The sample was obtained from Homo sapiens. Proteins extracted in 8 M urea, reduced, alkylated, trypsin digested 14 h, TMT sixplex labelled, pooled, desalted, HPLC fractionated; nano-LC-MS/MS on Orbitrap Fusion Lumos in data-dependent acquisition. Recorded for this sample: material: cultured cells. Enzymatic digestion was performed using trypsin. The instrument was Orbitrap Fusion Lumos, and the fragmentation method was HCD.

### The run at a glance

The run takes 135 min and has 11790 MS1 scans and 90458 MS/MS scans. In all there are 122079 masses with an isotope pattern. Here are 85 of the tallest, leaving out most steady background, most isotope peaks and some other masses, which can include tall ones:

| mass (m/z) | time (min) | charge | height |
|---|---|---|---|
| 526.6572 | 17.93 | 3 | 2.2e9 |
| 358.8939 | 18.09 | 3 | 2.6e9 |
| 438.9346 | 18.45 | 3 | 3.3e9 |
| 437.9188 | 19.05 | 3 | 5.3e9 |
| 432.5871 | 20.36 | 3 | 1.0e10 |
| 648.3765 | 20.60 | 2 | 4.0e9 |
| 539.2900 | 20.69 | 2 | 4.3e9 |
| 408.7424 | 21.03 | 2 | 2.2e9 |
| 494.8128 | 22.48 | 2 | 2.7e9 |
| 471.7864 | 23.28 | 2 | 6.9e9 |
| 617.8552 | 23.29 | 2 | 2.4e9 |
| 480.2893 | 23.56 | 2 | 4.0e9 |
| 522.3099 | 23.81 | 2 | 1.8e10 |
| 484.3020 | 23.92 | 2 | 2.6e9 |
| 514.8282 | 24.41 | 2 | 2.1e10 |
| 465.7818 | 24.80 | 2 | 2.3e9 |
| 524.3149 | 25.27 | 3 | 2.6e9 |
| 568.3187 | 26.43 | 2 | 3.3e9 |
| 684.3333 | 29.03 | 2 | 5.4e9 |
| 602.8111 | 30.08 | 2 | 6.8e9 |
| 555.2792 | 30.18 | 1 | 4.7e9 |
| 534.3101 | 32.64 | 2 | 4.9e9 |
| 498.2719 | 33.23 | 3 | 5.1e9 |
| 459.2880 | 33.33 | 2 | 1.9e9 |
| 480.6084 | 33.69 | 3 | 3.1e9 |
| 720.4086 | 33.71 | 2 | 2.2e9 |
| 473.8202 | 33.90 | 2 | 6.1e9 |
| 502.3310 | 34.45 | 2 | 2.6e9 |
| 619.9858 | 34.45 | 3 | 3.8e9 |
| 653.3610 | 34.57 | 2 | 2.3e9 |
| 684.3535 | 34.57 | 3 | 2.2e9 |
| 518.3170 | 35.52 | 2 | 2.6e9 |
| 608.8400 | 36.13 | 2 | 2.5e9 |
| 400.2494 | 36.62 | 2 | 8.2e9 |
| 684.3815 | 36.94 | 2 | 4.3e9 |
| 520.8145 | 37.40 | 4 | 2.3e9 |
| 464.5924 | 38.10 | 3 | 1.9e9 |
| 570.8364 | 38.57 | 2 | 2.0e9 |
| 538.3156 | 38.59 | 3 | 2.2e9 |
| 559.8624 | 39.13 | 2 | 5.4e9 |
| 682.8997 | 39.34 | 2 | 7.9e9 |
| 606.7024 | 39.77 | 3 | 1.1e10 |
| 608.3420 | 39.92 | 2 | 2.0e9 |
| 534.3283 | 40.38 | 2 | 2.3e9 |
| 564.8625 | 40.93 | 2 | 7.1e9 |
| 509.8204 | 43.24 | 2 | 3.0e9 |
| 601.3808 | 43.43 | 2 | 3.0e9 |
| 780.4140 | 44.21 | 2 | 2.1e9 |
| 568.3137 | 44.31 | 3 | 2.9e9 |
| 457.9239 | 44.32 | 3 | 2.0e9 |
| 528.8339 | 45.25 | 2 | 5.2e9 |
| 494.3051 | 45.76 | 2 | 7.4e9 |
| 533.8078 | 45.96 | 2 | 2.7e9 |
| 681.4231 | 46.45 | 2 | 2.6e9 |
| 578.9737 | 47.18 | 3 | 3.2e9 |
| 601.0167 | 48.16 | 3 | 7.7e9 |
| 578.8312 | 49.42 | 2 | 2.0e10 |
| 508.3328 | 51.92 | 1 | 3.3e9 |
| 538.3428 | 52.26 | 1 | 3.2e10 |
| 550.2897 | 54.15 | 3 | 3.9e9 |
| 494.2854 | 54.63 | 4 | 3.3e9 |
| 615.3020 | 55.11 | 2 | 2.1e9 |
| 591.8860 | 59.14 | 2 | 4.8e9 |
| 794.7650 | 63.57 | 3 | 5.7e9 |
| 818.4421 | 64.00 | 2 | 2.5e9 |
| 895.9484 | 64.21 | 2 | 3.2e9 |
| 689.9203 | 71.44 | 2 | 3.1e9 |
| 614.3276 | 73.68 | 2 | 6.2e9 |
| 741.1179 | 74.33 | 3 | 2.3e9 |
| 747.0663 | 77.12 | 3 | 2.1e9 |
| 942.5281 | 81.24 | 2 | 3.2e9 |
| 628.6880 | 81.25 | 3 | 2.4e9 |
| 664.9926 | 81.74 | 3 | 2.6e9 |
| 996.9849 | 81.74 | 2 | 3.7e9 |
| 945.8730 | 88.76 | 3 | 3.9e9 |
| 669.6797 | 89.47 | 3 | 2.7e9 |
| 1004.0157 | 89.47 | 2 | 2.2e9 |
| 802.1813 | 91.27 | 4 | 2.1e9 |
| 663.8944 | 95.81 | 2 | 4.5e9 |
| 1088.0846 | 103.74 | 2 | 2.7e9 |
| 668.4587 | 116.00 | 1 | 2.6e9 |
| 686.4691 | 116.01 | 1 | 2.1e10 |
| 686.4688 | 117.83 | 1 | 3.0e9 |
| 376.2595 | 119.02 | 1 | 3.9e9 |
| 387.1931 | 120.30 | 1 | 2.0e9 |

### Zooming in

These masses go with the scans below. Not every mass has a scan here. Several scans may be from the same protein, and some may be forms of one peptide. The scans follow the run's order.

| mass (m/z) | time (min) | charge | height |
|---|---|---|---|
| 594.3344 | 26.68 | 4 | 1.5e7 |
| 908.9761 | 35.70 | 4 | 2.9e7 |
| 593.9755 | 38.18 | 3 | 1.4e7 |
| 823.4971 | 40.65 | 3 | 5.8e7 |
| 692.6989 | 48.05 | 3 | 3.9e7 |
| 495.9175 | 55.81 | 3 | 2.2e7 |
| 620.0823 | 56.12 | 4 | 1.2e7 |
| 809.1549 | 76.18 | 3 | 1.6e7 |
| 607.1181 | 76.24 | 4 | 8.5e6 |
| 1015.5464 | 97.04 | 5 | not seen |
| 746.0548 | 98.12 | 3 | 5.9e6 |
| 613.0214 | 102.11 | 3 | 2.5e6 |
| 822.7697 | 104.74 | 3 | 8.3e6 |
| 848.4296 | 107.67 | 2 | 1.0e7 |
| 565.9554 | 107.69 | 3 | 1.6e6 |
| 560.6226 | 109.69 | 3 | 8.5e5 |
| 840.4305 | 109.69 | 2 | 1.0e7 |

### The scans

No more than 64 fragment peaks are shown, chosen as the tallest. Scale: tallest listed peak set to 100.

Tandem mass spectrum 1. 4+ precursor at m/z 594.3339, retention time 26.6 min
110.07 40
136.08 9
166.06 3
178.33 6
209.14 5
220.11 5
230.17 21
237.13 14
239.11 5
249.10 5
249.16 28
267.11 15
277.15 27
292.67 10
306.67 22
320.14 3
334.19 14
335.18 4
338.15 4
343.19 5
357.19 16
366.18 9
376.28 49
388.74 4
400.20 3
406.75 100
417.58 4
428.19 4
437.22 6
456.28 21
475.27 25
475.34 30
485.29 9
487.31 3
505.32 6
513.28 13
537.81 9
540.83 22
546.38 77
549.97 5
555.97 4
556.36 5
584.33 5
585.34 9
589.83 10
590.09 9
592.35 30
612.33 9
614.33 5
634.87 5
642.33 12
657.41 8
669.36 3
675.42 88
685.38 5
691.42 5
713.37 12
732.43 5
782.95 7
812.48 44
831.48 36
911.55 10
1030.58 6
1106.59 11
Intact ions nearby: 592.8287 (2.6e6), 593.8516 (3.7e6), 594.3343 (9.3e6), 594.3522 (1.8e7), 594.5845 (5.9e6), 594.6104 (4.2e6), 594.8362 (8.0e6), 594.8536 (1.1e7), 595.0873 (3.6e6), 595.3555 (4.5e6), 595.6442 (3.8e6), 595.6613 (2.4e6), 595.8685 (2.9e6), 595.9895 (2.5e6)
Best candidate: [+229.1629]-STGHTPTK[+229.1629]PSGSSVSEK[+229.1629]
Confidence: confident
From: Nuclear receptor coactivator 7 (NCOA7, Q8NI08)
Assignments: y1 +K[+229.1629] = 376.28 | y2 +E = 505.32 | y3 +S = 592.35 | y4 +V = 691.42 | y9 = 1106.59 | y10^2 +K[+229.1629] = 732.43 | y11^2 +T = 782.95 | y12^2 +P = 831.48 | b3 +[+229.1629]-STG = 475.27 | b4 +H = 612.33 | b4^2 = 306.67 | b5^2 +T = 357.19 | b8^2 +PTK[+229.1629] = 634.87 | y2-H2O = 487.31 | a4 = 584.33 | precursor-H2O^4 = 589.83 | internal HTPT = 437.22 | internal PTK[+229.1629] = 556.36 | internal TPTK[+229.1629] = 657.41 | immonium H = 110.07 | whole tag = 230.17 | precursor-H2O^4 M+1 = 590.09

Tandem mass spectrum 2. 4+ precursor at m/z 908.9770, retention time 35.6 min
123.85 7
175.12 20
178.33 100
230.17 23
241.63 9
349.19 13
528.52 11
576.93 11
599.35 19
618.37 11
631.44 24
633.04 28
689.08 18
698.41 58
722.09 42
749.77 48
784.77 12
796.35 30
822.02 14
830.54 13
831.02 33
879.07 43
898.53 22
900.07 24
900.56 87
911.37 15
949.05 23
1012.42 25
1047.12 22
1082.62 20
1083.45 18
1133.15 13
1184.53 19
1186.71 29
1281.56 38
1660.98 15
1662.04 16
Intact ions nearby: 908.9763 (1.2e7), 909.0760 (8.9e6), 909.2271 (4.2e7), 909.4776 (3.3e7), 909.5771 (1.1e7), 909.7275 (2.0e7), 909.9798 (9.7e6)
Best candidate: [+229.1629]-QEK[+229.1629]PAEK[+229.1629]PAETPVATSPTATDSTSGDSSR
Confidence: fairly confident
From: UV excision repair protein RAD23 homolog B (RAD23B, P54727)
Assignments: y1 +R = 175.12 | y3 +SS = 349.19 | y8 = 796.35 | y9 +D = 911.37 | y10 +T = 1012.42 | y11 +A = 1083.45 | y13 +PT = 1281.56 | b10^2 = 898.53 | b10^3 = 599.35 | b11^2 +T = 949.05 | b11^3 = 633.04 | b13^2 +PV = 1047.12 | b13^3 = 698.41 | b14^2 +A = 1082.62 | b14^3 = 722.09 | b15^2 +T = 1133.15 | b16^3 +S = 784.77 | whole tag = 230.17

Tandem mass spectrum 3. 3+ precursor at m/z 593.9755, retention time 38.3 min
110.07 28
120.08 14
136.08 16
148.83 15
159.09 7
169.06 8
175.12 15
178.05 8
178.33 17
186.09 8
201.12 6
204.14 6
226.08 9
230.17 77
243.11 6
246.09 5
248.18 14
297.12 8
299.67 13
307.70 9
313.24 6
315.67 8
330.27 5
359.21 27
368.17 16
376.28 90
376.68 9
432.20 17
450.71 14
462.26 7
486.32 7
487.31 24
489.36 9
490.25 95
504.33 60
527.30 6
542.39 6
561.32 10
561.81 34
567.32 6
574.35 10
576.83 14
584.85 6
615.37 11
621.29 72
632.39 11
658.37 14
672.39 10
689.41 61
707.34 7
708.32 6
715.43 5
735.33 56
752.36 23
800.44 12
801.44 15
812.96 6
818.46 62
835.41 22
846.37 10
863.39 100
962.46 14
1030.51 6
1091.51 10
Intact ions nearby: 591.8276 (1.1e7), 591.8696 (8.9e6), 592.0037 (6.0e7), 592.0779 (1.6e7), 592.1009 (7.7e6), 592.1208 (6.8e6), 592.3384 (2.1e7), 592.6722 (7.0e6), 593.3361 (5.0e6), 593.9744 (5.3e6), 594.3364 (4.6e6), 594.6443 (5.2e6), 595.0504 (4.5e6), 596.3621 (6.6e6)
Best candidate: [+229.1629]-EMMNQVEGQQK[+229.1629]
Confidence: confident
From: Oxysterol-binding protein-related protein 10 (OSBPL10, Q9BXB5)
Assignments: y1 +K[+229.1629] = 376.28 | y2 +Q = 504.33 | y3 +Q = 632.39 | y4 +G = 689.41 | y5 +E = 818.46 | b1 +[+229.1629]-E = 359.21 | b2 +M = 490.25 | b3 +M = 621.29 | b4 +N = 735.33 | b5 +Q = 863.39 | b6 +V = 962.46 | b7 +E = 1091.51 | y2-H2O = 486.32 | y2-NH3 = 487.31 | y3-NH3 = 615.37 | y4-NH3 = 672.39 | y5-H2O = 800.44 | y5-NH3 = 801.44 | b5-NH3 = 846.37 | a2 = 462.26 | a4 = 707.34 | a5 = 835.41 | internal GQ = 186.09 | internal NQ = 243.11 | internal MN = 246.09 | whole tag = 230.17

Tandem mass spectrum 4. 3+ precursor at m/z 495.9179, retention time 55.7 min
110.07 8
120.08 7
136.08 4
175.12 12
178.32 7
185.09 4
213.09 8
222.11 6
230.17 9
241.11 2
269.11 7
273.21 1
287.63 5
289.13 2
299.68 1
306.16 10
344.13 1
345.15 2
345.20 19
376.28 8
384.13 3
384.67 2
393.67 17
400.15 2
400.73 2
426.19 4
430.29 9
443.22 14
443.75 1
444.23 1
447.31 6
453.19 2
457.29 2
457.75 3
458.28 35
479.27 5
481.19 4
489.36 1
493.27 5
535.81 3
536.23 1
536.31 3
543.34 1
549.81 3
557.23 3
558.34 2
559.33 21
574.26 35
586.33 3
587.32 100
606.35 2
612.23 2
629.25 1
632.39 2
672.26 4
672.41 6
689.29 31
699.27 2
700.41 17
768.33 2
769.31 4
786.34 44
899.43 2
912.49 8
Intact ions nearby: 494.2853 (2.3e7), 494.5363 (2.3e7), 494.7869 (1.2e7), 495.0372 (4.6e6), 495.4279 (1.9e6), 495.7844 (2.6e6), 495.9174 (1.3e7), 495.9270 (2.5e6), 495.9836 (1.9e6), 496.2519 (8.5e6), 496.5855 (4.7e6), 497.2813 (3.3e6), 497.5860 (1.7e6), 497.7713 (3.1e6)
Best candidate: [+229.1629]-DLELPDMHMR
Confidence: confident
From: Polyhomeotic-like protein 2 (PHC2, Q8IXK0)
Assignments: y1 +R = 175.12 | y2 +M = 306.16 | y3 +H = 443.22 | y3^2 = 222.11 | y4 +M = 574.26 | y4^2 = 287.63 | y5 +D = 689.29 | y5^2 = 345.15 | y6 +P = 786.34 | y6^2 = 393.67 | y7 +L = 899.43 | b1 +[+229.1629]-D = 345.20 | b2 +L = 458.28 | b3 +E = 587.32 | b4 +L = 700.41 | b6 +PD = 912.49 | y2-NH3 = 289.13 | y3-NH3 = 426.19 | y4-NH3 = 557.23 | y5-NH3 = 672.26 | y6-H2O = 768.33 | y6-NH3 = 769.31 | y6-H2O^2 = 384.67 | a2 = 430.29 | a3 = 559.33 | a4 = 672.41 | internal PD-CO = 185.09 | internal PD = 213.09 | internal MH-CO = 241.11 | internal MH = 269.11 | internal PDM = 344.13 | internal DMH = 384.13 | internal MHM = 400.15 | internal PDMH = 481.19 | internal PDMHM = 612.23 | immonium H = 110.07 | whole tag = 230.17

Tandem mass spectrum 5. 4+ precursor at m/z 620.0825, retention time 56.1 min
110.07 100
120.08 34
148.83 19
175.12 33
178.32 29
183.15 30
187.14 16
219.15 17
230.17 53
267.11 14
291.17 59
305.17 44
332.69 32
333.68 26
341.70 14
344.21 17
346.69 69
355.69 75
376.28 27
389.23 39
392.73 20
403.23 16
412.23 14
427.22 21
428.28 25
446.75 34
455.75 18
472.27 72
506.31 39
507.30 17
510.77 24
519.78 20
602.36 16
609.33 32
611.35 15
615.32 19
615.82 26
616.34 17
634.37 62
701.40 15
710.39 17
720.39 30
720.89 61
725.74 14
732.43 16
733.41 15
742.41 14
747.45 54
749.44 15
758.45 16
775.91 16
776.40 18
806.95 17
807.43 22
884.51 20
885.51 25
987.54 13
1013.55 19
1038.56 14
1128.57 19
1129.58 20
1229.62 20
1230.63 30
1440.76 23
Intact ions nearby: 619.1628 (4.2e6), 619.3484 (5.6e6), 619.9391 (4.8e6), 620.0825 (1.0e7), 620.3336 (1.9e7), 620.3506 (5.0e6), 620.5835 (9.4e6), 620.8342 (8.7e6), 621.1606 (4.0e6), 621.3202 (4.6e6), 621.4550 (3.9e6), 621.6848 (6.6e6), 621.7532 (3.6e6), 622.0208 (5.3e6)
Best candidate: [+229.1629]-NQHTLSQPLTDEHLQALFR
Confidence: confident
From: EPM2A-interacting protein 1 (EPM2AIP1, Q7L775)
Assignments: y1 +R = 175.12 | y4 +ALF = 506.31 | y5 +Q = 634.37 | y6 +L = 747.45 | y7 +H = 884.51 | y8 +E = 1013.55 | y9 +D = 1128.57 | y10 +T = 1229.62 | y10^2 = 615.32 | y12^2 +PL = 720.39 | b1 +[+229.1629]-N = 344.21 | b2 +Q = 472.27 | b3 +H = 609.33 | b3^2 = 305.17 | b4^2 +T = 355.69 | b5^2 +L = 412.23 | b6^2 +S = 455.75 | b7 +Q = 1038.56 | b7^2 = 519.78 | y13-NH3^2 = 775.91 | b4-H2O^2 = 346.69 | b5-H2O^2 = 403.23 | b6-H2O^2 = 446.75 | b7-H2O^2 = 510.77 | b9-NH3^2 = 616.34 | precursor-NH3^4 = 615.82 | internal EH = 267.11 | internal PLTD = 427.22 | immonium H = 110.07 | immonium F = 120.08 | whole tag = 230.17 | y9 M+1 = 1129.58 | y10 M+1 = 1230.63

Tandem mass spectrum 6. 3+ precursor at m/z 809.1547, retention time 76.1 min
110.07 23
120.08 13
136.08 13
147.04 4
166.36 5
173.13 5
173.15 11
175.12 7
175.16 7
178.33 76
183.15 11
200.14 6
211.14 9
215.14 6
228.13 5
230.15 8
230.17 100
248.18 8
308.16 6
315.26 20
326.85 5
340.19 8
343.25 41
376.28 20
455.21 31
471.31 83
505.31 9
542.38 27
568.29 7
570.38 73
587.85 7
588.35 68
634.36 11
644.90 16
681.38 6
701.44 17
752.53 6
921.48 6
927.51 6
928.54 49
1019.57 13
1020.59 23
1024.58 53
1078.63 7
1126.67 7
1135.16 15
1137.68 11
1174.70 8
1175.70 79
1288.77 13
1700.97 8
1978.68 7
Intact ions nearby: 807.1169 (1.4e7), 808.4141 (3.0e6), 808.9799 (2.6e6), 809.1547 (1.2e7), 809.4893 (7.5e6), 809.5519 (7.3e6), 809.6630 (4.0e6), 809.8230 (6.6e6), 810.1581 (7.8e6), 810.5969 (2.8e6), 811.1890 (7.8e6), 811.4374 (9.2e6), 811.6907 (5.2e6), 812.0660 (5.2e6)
Best candidate: [+229.1629]-IQVPIEDILPSK[+229.1629]EEK[+229.1629]
Confidence: confident
From: Nuclear receptor coactivator 7 (NCOA7, Q8NI08)
Assignments: y1 +K[+229.1629] = 376.28 | y2 +E = 505.31 | y3 +E = 634.36 | y6 +PSK[+229.1629] = 1175.70 | y6^2 = 588.35 | y7^2 +L = 644.90 | y8^2 +I = 701.44 | y12^2 = 928.54 | b1 +[+229.1629]-I = 343.25 | b2 +Q = 471.31 | b3 +V = 570.38 | b7 = 1024.58 | b8 +I = 1137.68 | a1 = 315.26 | a3 = 542.38 | internal PI-CO = 183.15 | internal QV-CO = 200.14 | internal PI = 211.14 | internal QV = 228.13 | internal PIE = 340.19 | internal PIED = 455.21 | internal PIEDIL = 681.38 | whole tag = 230.17

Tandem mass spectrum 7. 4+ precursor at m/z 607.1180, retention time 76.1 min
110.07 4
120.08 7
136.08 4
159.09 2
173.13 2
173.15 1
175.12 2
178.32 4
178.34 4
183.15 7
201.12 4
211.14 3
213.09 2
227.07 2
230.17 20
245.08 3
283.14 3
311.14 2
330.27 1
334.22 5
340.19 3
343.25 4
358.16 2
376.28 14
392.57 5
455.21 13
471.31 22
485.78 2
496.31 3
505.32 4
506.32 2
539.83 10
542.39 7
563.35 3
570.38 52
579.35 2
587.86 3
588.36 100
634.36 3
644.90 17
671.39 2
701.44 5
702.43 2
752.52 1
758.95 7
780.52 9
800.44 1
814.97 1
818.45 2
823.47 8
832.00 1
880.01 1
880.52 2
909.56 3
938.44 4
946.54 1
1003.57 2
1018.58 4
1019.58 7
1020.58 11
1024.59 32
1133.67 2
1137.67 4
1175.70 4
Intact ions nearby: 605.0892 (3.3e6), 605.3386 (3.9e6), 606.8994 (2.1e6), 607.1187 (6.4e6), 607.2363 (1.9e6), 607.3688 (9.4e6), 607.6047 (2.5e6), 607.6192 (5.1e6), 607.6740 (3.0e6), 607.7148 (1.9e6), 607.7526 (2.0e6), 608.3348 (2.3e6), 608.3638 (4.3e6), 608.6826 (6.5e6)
The same neutral mass as scan 6, in a different charge state and at about the same time. Recurring here: scan 6's b8, y1, y2, y3, y6, y6^2, y7^2 and y8^2.
Best candidate: [+229.1629]-IQVPIEDILPSK[+229.1629]EEK[+229.1629]
Confidence: confident
From: Nuclear receptor coactivator 7 (NCOA7, Q8NI08)
Assignments: y1 +K[+229.1629] = 376.28 | y2 +E = 505.32 | y3 +E = 634.36 | y4^2 +K[+229.1629] = 496.31 | y5^2 +S = 539.83 | y6 +P = 1175.70 | y6^2 = 588.36 | y6^3 = 392.57 | y7^2 +L = 644.90 | y8^2 +I = 701.44 | y9^2 +D = 758.95 | y10^2 +E = 823.47 | y11^2 +I = 880.01 | b1 +[+229.1629]-I = 343.25 | b2 +Q = 471.31 | b3 +V = 570.38 | b5 +PI = 780.52 | b6 +E = 909.56 | b7 +D = 1024.59 | b8 +I = 1137.67 | y6-H2O^2 = 579.35 | y10-NH3^2 = 814.97 | a3 = 542.39 | internal PI-CO = 183.15 | internal PI = 211.14 | internal ED-H2O = 227.07 | internal ED = 245.08 | internal PIE = 340.19 | internal IED = 358.16 | internal PIED = 455.21 | internal PSK[+229.1629]E = 671.39 | internal PSK[+229.1629]EE = 800.44 | whole tag = 230.17 | y11^2 M+1 = 880.52

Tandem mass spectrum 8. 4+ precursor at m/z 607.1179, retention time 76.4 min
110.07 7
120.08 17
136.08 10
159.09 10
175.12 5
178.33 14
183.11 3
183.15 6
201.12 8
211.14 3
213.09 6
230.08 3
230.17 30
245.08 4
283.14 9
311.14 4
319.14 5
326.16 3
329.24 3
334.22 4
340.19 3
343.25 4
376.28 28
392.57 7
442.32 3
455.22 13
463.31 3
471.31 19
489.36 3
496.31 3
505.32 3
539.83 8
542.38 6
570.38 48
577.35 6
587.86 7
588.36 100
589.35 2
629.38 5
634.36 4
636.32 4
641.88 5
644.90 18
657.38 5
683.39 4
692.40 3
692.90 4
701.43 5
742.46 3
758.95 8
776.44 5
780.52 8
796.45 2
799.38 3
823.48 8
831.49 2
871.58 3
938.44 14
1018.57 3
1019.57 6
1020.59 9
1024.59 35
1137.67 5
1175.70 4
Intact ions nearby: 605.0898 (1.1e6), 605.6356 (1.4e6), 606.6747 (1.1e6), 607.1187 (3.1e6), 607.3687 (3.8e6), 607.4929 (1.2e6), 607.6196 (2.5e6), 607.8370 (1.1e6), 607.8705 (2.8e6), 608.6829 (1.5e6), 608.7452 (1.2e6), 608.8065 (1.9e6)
Same neutral mass as scan 6, at another charge and at about the same time. Shared peaks include scan 6's b7, b8, y1, y2, y3, y6, y6^2 and y7^2.
Best candidate: [+229.1629]-IQVPIEDILPSK[+229.1629]EEK[+229.1629]
Confidence: confident
From: Nuclear receptor coactivator 7 (NCOA7, Q8NI08)
Assignments: y1 +K[+229.1629] = 376.28 | y2 +E = 505.32 | y3 +E = 634.36 | y4^2 +K[+229.1629] = 496.31 | y5^2 +S = 539.83 | y6 +P = 1175.70 | y6^2 = 588.36 | y6^3 = 392.57 | y7^2 +L = 644.90 | y9^2 +DI = 758.95 | y10^2 +E = 823.48 | b1 +[+229.1629]-I = 343.25 | b2 +Q = 471.31 | b3 +V = 570.38 | b5 +PI = 780.52 | b7 +ED = 1024.59 | b8 +I = 1137.67 | a3 = 542.38 | internal PI-CO = 183.15 | internal PI = 211.14 | internal ED = 245.08 | internal PIE = 340.19 | internal PIED = 455.22 | whole tag = 230.17

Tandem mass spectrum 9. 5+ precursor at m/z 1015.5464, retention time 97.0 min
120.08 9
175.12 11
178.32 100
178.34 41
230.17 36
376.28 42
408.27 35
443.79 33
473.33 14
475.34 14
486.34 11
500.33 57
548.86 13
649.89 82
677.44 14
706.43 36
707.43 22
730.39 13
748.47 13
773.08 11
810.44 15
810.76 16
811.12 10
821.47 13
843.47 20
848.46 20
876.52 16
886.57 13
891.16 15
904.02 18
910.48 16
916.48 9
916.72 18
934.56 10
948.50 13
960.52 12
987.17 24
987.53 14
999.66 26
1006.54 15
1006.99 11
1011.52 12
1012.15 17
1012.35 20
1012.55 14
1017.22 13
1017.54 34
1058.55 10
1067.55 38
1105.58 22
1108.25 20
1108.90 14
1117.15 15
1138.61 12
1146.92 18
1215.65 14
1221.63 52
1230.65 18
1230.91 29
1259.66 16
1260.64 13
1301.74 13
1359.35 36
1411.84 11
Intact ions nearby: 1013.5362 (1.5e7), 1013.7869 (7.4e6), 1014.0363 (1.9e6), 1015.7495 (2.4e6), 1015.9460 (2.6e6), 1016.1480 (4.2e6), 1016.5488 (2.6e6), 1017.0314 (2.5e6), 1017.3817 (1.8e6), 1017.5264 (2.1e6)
Best candidate: [+229.1629]-IK[+229.1629]DALPSDLPQDLC[+57.0215]PLYRPGEWEDLASEK[+229.1629]DINPFSK[+229.1629]
Confidence: fairly confident
From: Nuclear receptor coactivator 7 (NCOA7, Q8NI08)
Assignments: y1 +K[+229.1629] = 376.28 | y4 +PFS = 707.43 | y5 +N = 821.47 | y6 +I = 934.56 | y12^2 = 904.02 | y18^2 = 1260.64 | y22^3 = 1017.22 | y24^3 +LC[+57.0215] = 1108.25 | y27^3 +PQD = 1221.63 | b3^2 +[+229.1629]-IK[+229.1629]D = 408.27 | b4 +A = 886.57 | b4^2 = 443.79 | b5 +L = 999.66 | b5^2 = 500.33 | b6^2 +P = 548.86 | b8^2 +SD = 649.89 | b9 +L = 1411.84 | b9^2 = 706.43 | b12^2 +PQD = 876.52 | y14-NH3^2 = 1017.54 | precursor-NH3^5 = 1012.15 | immonium F = 120.08 | whole tag = 230.17 | precursor-NH3^5 M+1 = 1012.35 | precursor-NH3^5 M+2 = 1012.55

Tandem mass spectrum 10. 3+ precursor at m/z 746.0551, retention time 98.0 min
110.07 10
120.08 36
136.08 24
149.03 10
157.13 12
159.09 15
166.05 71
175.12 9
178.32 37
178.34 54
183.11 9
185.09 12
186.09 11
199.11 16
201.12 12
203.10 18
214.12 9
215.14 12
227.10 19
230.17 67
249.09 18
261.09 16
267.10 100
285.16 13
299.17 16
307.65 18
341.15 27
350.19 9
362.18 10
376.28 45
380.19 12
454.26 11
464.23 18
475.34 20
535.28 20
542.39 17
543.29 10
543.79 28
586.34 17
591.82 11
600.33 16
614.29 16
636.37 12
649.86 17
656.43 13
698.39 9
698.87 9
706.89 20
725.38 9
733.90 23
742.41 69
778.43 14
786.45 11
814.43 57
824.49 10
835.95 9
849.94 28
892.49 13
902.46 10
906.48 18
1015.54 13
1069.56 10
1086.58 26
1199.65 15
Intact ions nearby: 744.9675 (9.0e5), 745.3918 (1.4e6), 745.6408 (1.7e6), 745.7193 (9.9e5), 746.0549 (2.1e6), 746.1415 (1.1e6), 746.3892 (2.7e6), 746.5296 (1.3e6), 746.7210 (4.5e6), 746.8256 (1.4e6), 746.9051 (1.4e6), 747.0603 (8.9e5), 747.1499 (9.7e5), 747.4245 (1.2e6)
Best candidate: ALK[+229.1629]NNSNDIVNAIMELTM[+15.9949]
Confidence: confident
From: Nascent polypeptide-associated complex subunit alpha (NACA, Q13765)
Assignments: y1 +M[+15.9949] = 166.05 | y2 +T = 267.10 | y3 +L = 380.19 | b3 +ALK[+229.1629] = 542.39 | b4 +N = 656.43 | b8 = 1086.58 | b8^2 = 543.79 | b9 +I = 1199.65 | b9^2 = 600.33 | b10^2 +V = 649.86 | b11^2 +N = 706.89 | b12^2 +A = 742.41 | y2-CH4SO = 203.10 | y2-H2O = 249.09 | y3-H2O = 362.18 | b8-NH3 = 1069.56 | b8-NH3^2 = 535.28 | b9-NH3^2 = 591.82 | b12-NH3^2 = 733.90 | a2 = 157.13 | internal VNA = 285.16 | internal NAI = 299.17 | whole tag = 230.17

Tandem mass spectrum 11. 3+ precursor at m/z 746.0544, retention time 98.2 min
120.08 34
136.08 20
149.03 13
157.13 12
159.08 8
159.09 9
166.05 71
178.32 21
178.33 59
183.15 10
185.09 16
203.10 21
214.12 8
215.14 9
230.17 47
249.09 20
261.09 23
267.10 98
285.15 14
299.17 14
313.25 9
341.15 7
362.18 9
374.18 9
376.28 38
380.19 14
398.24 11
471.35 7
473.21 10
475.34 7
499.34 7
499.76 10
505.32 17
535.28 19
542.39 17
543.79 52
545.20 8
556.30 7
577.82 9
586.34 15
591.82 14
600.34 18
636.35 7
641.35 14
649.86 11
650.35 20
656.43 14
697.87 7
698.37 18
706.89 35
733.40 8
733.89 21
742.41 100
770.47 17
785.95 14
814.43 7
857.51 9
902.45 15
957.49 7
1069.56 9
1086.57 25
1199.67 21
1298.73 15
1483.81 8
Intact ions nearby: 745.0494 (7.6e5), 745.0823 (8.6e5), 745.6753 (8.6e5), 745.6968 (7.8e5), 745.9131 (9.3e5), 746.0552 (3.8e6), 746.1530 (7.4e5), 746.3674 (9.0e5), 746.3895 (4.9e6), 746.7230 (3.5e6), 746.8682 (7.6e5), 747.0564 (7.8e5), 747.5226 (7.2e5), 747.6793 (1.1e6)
Same precursor as scan 10 and at about the same time. Shared peaks include that scan's b9, b9^2, b10^2, b11^2, b12^2, y1, y2 and y3.
Best candidate: ALK[+229.1629]NNSNDIVNAIMELTM[+15.9949]
Confidence: confident
From: Nascent polypeptide-associated complex subunit alpha (NACA, Q13765)
Assignments: y1 +M[+15.9949] = 166.05 | y2 +T = 267.10 | y3 +L = 380.19 | b3 +ALK[+229.1629] = 542.39 | b4 +N = 656.43 | b5 +N = 770.47 | b6 +S = 857.51 | b8 +ND = 1086.57 | b8^2 = 543.79 | b9 +I = 1199.67 | b9^2 = 600.34 | b10 +V = 1298.73 | b10^2 = 649.86 | b11^2 +N = 706.89 | b12 +A = 1483.81 | b12^2 = 742.41 | y2-CH4SO = 203.10 | y2-H2O = 249.09 | y3-H2O = 362.18 | b8-NH3 = 1069.56 | b8-NH3^2 = 535.28 | b9-NH3^2 = 591.82 | b10-NH3^2 = 641.35 | b11-NH3^2 = 698.37 | b12-H2O^2 = 733.40 | b12-NH3^2 = 733.89 | a2 = 157.13 | internal VN = 214.12 | internal LT = 215.14 | internal ME = 261.09 | internal VNA = 285.15 | internal NAI = 299.17 | internal IME = 374.18 | internal IVNA = 398.24 | internal LK[+229.1629] = 471.35 | whole tag = 230.17

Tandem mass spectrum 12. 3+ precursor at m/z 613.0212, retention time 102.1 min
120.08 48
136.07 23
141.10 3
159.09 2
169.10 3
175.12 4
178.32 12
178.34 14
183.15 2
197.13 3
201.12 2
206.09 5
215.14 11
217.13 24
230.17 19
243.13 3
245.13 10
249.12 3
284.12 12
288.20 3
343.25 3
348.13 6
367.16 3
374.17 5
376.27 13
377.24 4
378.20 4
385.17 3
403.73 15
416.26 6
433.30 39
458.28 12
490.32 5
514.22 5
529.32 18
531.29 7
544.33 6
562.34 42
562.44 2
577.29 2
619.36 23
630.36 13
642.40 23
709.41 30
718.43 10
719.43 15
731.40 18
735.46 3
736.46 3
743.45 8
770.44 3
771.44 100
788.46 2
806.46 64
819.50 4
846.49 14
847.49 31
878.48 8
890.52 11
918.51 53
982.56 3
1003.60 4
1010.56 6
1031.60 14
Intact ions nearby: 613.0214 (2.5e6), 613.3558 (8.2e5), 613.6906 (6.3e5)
Best candidate: [+229.1629]-IDALEFLPFEGK[+229.1629]
Confidence: confident
From: tRNA (guanine(10)-N(2))-methyltransferase TRMT11 (TRMT11, Q7Z4G4)
Assignments: y1 +K[+229.1629] = 376.27 | y2 +G = 433.30 | y3 +E = 562.34 | y4 +F = 709.41 | y5 +P = 806.46 | y5^2 = 403.73 | b1 +[+229.1629]-I = 343.25 | b2 +D = 458.28 | b3 +A = 529.32 | b4 +L = 642.40 | b5 +E = 771.44 | b6 +F = 918.51 | b7 +L = 1031.60 | y3-H2O = 544.33 | a5 = 743.45 | a6 = 890.52 | a7 = 1003.60 | internal LE-CO = 215.14 | internal PF-CO = 217.13 | internal LE = 243.13 | internal PF = 245.13 | internal PFE = 374.17 | immonium F = 120.08 | whole tag = 230.17

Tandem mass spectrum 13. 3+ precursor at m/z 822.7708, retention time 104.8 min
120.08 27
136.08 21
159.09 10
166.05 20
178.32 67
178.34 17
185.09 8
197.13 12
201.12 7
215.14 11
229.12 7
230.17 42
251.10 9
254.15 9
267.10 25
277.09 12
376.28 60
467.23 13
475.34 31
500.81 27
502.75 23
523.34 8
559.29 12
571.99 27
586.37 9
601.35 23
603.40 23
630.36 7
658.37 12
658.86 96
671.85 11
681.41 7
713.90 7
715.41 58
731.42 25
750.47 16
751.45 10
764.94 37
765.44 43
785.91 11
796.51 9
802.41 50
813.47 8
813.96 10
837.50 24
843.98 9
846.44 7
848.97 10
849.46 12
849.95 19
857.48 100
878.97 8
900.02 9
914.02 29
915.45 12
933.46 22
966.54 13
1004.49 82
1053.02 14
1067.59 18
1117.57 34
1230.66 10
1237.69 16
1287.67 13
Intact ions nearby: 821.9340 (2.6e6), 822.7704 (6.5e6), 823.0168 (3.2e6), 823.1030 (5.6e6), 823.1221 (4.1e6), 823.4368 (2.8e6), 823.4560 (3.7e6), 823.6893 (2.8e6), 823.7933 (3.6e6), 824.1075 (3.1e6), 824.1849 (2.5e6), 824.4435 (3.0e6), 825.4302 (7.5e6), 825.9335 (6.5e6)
Best candidate: [+229.1629]-ALK[+229.1629]NN[+0.9840]SNDIVNAIMELTM[+15.9949]
Confidence: tentative
Close rivals: [+229.1629]-ALK[+229.1629]N[+0.9840]NSNDIVNAIMELTM[+15.9949], tentative
From: Nascent polypeptide-associated complex subunit alpha (NACA, Q13765)
Assignments (first sequence): y1 +M[+15.9949] = 166.05 | y2 +T = 267.10 | b5^2 = 500.81 | b7^2 +SN = 601.35 | b8^2 +D = 658.86 | b9^2 +I = 715.41 | b10^2 +V = 764.94 | b12^2 +NA = 857.48 | b13^2 +I = 914.02 | b12-NH3^2 = 848.97 | whole tag = 230.17 | b10^2 M+1 = 765.44 | b12-NH3^2 M+1 = 849.46

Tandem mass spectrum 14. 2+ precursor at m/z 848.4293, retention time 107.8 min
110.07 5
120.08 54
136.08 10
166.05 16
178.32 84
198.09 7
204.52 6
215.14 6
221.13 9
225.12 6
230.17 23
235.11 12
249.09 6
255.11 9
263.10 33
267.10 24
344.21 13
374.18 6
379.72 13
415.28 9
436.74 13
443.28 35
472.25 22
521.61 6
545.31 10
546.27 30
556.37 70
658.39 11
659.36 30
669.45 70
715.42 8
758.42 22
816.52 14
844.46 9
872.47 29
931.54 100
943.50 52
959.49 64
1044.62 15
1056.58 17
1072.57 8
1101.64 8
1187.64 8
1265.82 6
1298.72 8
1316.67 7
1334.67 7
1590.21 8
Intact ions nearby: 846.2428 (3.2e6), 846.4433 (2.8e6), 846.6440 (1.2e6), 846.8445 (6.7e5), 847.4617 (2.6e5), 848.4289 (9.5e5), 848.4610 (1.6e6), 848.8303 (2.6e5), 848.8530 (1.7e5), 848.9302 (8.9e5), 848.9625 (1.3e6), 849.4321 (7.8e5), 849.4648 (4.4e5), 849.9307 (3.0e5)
Compared with scan 11, this peptide measures about 540.30 Da lighter. Shared peaks include scan 11's y1 and y2. Moved by the same mass: that scan's b8 to 546.27 (b3 here), b9 to 659.36 (b4 here), b10 to 758.42 (b5 here), b12 to 943.50 (b7 here).
Best candidate: [+229.1629]-SNDIVNAIMELTM[+15.9949]
Confidence: confident
From: Nascent polypeptide-associated complex subunit alpha (NACA, Q13765) (or a close relative)
Assignments: y1 +M[+15.9949] = 166.05 | y2 +T = 267.10 | b3 +[+229.1629]-SND = 546.27 | b4 +I = 659.36 | b5 +V = 758.42 | b6 +N = 872.47 | b7 +A = 943.50 | b8 +I = 1056.58 | b9 +M = 1187.64 | b10 +E = 1316.67 | y2-H2O = 249.09 | whole tag = 230.17

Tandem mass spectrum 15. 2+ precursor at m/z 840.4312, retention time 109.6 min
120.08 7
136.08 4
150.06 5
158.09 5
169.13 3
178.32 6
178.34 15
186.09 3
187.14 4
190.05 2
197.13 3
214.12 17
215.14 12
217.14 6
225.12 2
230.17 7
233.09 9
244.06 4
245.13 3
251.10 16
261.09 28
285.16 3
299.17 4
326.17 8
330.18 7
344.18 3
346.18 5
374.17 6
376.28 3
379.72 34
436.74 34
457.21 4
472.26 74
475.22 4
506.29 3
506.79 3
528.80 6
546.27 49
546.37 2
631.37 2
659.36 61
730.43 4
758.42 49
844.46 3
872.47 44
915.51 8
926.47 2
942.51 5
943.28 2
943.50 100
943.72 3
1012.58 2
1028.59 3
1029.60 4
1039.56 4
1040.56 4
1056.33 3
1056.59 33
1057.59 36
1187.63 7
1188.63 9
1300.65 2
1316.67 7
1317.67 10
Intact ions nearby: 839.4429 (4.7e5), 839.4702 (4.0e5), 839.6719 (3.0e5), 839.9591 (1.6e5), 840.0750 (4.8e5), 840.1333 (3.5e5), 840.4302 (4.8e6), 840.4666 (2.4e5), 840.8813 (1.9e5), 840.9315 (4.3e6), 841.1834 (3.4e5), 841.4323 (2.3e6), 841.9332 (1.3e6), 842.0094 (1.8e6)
Relative to scan 14, this peptide measures about 16.00 Da lighter. The peaks in common include that scan's b3, b4, b5, b6, b7, b8, b9 and b10. Moved by the same mass: scan 14's y1 to 150.06, y2 to 251.10.
Best candidate: [+229.1629]-SNDIVNAIMELTM
Confidence: confident
From: Nascent polypeptide-associated complex subunit alpha (NACA, Q13765) (or a close relative)
Assignments: y1 +M = 150.06 | y2 +T = 251.10 | b3 +[+229.1629]-SND = 546.27 | b4 +I = 659.36 | b5 +V = 758.42 | b6 +N = 872.47 | b7 +A = 943.50 | b8 +I = 1056.59 | b9 +M = 1187.63 | b10 +E = 1316.67 | y2-H2O = 233.09 | y3-H2O = 346.18 | y4-H2O = 475.22 | b7-NH3 = 926.47 | b8-NH3 = 1039.56 | a5 = 730.43 | a7 = 915.51 | a8 = 1028.59 | internal NA-CO = 158.09 | internal NA = 186.09 | internal LT-CO = 187.14 | internal LT-H2O = 197.13 | internal VN = 214.12 | internal LT = 215.14 | internal IM-CO = 217.14 | internal IM = 245.13 | internal ME = 261.09 | internal VNA = 285.16 | internal NAI = 299.17 | internal ELT-H2O = 326.17 | internal ELT = 344.18 | internal IME = 374.17 | whole tag = 230.17 | a8 M+1 = 1029.60 | b8-NH3 M+1 = 1040.56 | b8 M+1 = 1057.59 | b9 M+1 = 1188.63 | b10 M+1 = 1317.67

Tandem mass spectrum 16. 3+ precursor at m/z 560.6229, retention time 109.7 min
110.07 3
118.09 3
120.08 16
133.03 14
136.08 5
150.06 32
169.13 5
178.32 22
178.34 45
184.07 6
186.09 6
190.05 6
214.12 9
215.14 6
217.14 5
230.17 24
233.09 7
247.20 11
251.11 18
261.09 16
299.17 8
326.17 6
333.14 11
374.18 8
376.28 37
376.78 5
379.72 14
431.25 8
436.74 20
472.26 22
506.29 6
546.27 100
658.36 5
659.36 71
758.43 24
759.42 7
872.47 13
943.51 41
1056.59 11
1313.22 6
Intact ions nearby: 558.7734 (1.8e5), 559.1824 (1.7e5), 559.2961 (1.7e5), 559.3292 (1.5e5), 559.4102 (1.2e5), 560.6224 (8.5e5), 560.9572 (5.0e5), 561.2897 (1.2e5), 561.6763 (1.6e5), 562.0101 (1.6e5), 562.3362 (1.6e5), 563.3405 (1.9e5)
The same neutral mass as scan 15, at another charge and at about the same time. The peaks in common include scan 15's b3, b4, b5, b6, b7, b8, y1 and y2.
Best candidate: [+229.1629]-SNDIVNAIMELTM
Confidence: confident
From: Nascent polypeptide-associated complex subunit alpha (NACA, Q13765) (or a close relative)
Assignments: y1 +M = 150.06 | y2 +T = 251.11 | b2 +[+229.1629]-SN = 431.25 | b3 +D = 546.27 | b4 +I = 659.36 | b5 +V = 758.43 | b6 +N = 872.47 | b7 +A = 943.51 | b8 +I = 1056.59 | y2-H2O = 233.09 | internal NA = 186.09 | internal LT = 215.14 | internal ME = 261.09 | internal NAI = 299.17 | internal IME = 374.18 | whole tag = 230.17

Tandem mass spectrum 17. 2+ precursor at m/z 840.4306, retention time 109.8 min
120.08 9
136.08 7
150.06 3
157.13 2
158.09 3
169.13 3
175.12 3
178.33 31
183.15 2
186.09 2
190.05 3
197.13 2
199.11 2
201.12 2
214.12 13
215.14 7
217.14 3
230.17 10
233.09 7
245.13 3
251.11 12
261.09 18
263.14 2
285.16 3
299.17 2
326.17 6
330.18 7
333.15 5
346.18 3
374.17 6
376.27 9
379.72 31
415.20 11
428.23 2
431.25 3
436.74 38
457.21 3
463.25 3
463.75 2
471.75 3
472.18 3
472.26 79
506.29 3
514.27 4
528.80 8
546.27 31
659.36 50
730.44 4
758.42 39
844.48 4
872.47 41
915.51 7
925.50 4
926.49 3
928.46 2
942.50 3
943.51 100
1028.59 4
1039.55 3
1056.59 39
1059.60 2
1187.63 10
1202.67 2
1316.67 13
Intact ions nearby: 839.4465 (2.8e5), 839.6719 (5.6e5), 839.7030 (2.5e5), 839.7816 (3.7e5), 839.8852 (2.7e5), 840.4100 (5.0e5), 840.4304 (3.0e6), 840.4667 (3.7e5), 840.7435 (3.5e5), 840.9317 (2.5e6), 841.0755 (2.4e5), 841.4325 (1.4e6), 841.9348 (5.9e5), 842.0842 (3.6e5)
Same neutral mass as scan 16, in a different charge state and at about the same time. The peaks in common include that scan's b3, b4, b5, b6, b7, b8, y1 and y2.
Best candidate: [+229.1629]-SNDIVNAIMELTM
Confidence: confident
From: Nascent polypeptide-associated complex subunit alpha (NACA, Q13765) (or a close relative)
Assignments: y1 +M = 150.06 | y2 +T = 251.11 | b2 +[+229.1629]-SN = 431.25 | b3 +D = 546.27 | b4 +I = 659.36 | b5 +V = 758.42 | b6 +N = 872.47 | b7 +A = 943.51 | b8 +I = 1056.59 | b9 +M = 1187.63 | b10 +E = 1316.67 | y2-H2O = 233.09 | y3-H2O = 346.18 | b7-H2O = 925.50 | b8-NH3 = 1039.55 | a7 = 915.51 | a8 = 1028.59 | internal NA-CO = 158.09 | internal NA = 186.09 | internal LT-H2O = 197.13 | internal VN = 214.12 | internal LT = 215.14 | internal IM-CO = 217.14 | internal IM = 245.13 | internal ME = 261.09 | internal VNA = 285.16 | internal NAI = 299.17 | internal IME = 374.17 | whole tag = 230.17

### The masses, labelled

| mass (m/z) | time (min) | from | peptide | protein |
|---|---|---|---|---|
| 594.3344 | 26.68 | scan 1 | [+229.1629]-STGHTPTK[+229.1629]PSGSSVSEK[+229.1629] | NCOA7 |
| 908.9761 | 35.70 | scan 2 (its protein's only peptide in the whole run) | [+229.1629]-QEK[+229.1629]PAEK[+229.1629]PAETPVATSPTATDSTSGDSSR | RAD23B (rests on one peptide) |
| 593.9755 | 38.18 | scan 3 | [+229.1629]-EMMNQVEGQQK[+229.1629] | OSBPL10 |
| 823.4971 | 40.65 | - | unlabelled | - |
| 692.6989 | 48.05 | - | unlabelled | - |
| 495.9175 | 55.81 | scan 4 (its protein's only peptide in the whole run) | [+229.1629]-DLELPDMHMR | PHC2 (rests on one peptide) |
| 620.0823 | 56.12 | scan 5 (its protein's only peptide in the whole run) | [+229.1629]-NQHTLSQPLTDEHLQALFR | EPM2AIP1 (rests on one peptide) |
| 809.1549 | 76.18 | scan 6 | [+229.1629]-IQVPIEDILPSK[+229.1629]EEK[+229.1629] | NCOA7 |
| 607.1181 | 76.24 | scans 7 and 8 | [+229.1629]-IQVPIEDILPSK[+229.1629]EEK[+229.1629] | NCOA7 |
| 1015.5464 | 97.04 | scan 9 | [+229.1629]-IK[+229.1629]DALPSDLPQDLC[+57.0215]PLYRPGEWEDLASEK[+229.1629]DINPFSK[+229.1629] | NCOA7 |
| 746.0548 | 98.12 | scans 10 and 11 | ALK[+229.1629]NNSNDIVNAIMELTM[+15.9949] | NACA |
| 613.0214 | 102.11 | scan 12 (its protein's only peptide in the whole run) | [+229.1629]-IDALEFLPFEGK[+229.1629] | TRMT11 (rests on one peptide) |
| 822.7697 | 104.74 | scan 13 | [+229.1629]-ALK[+229.1629]NN[+0.9840]SNDIVNAIMELTM[+15.9949] (site uncertain) | NACA |
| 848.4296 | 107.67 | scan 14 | [+229.1629]-SNDIVNAIMELTM[+15.9949] | NACA (or a close relative) |
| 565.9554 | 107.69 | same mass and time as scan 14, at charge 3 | [+229.1629]-SNDIVNAIMELTM[+15.9949] | NACA (or a close relative) |
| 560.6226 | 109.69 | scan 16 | [+229.1629]-SNDIVNAIMELTM | NACA (or a close relative) |
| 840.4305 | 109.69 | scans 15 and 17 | [+229.1629]-SNDIVNAIMELTM | NACA (or a close relative) |

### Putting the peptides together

- Scans 1, 6, 7, 8 and 9: 3 peptides of Nuclear receptor coactivator 7 (NCOA7, Q8NI08). These scans cover residues 289-324, 354-370 and 637-651 of its 942 residues.
- Scans 10, 11, 13, 14, 15, 16 and 17: 2 peptides of Nascent polypeptide-associated complex subunit alpha (NACA, Q13765). These scans cover residues 198-215 of its 215 residues. 1 of the peptides could also come from a close relative.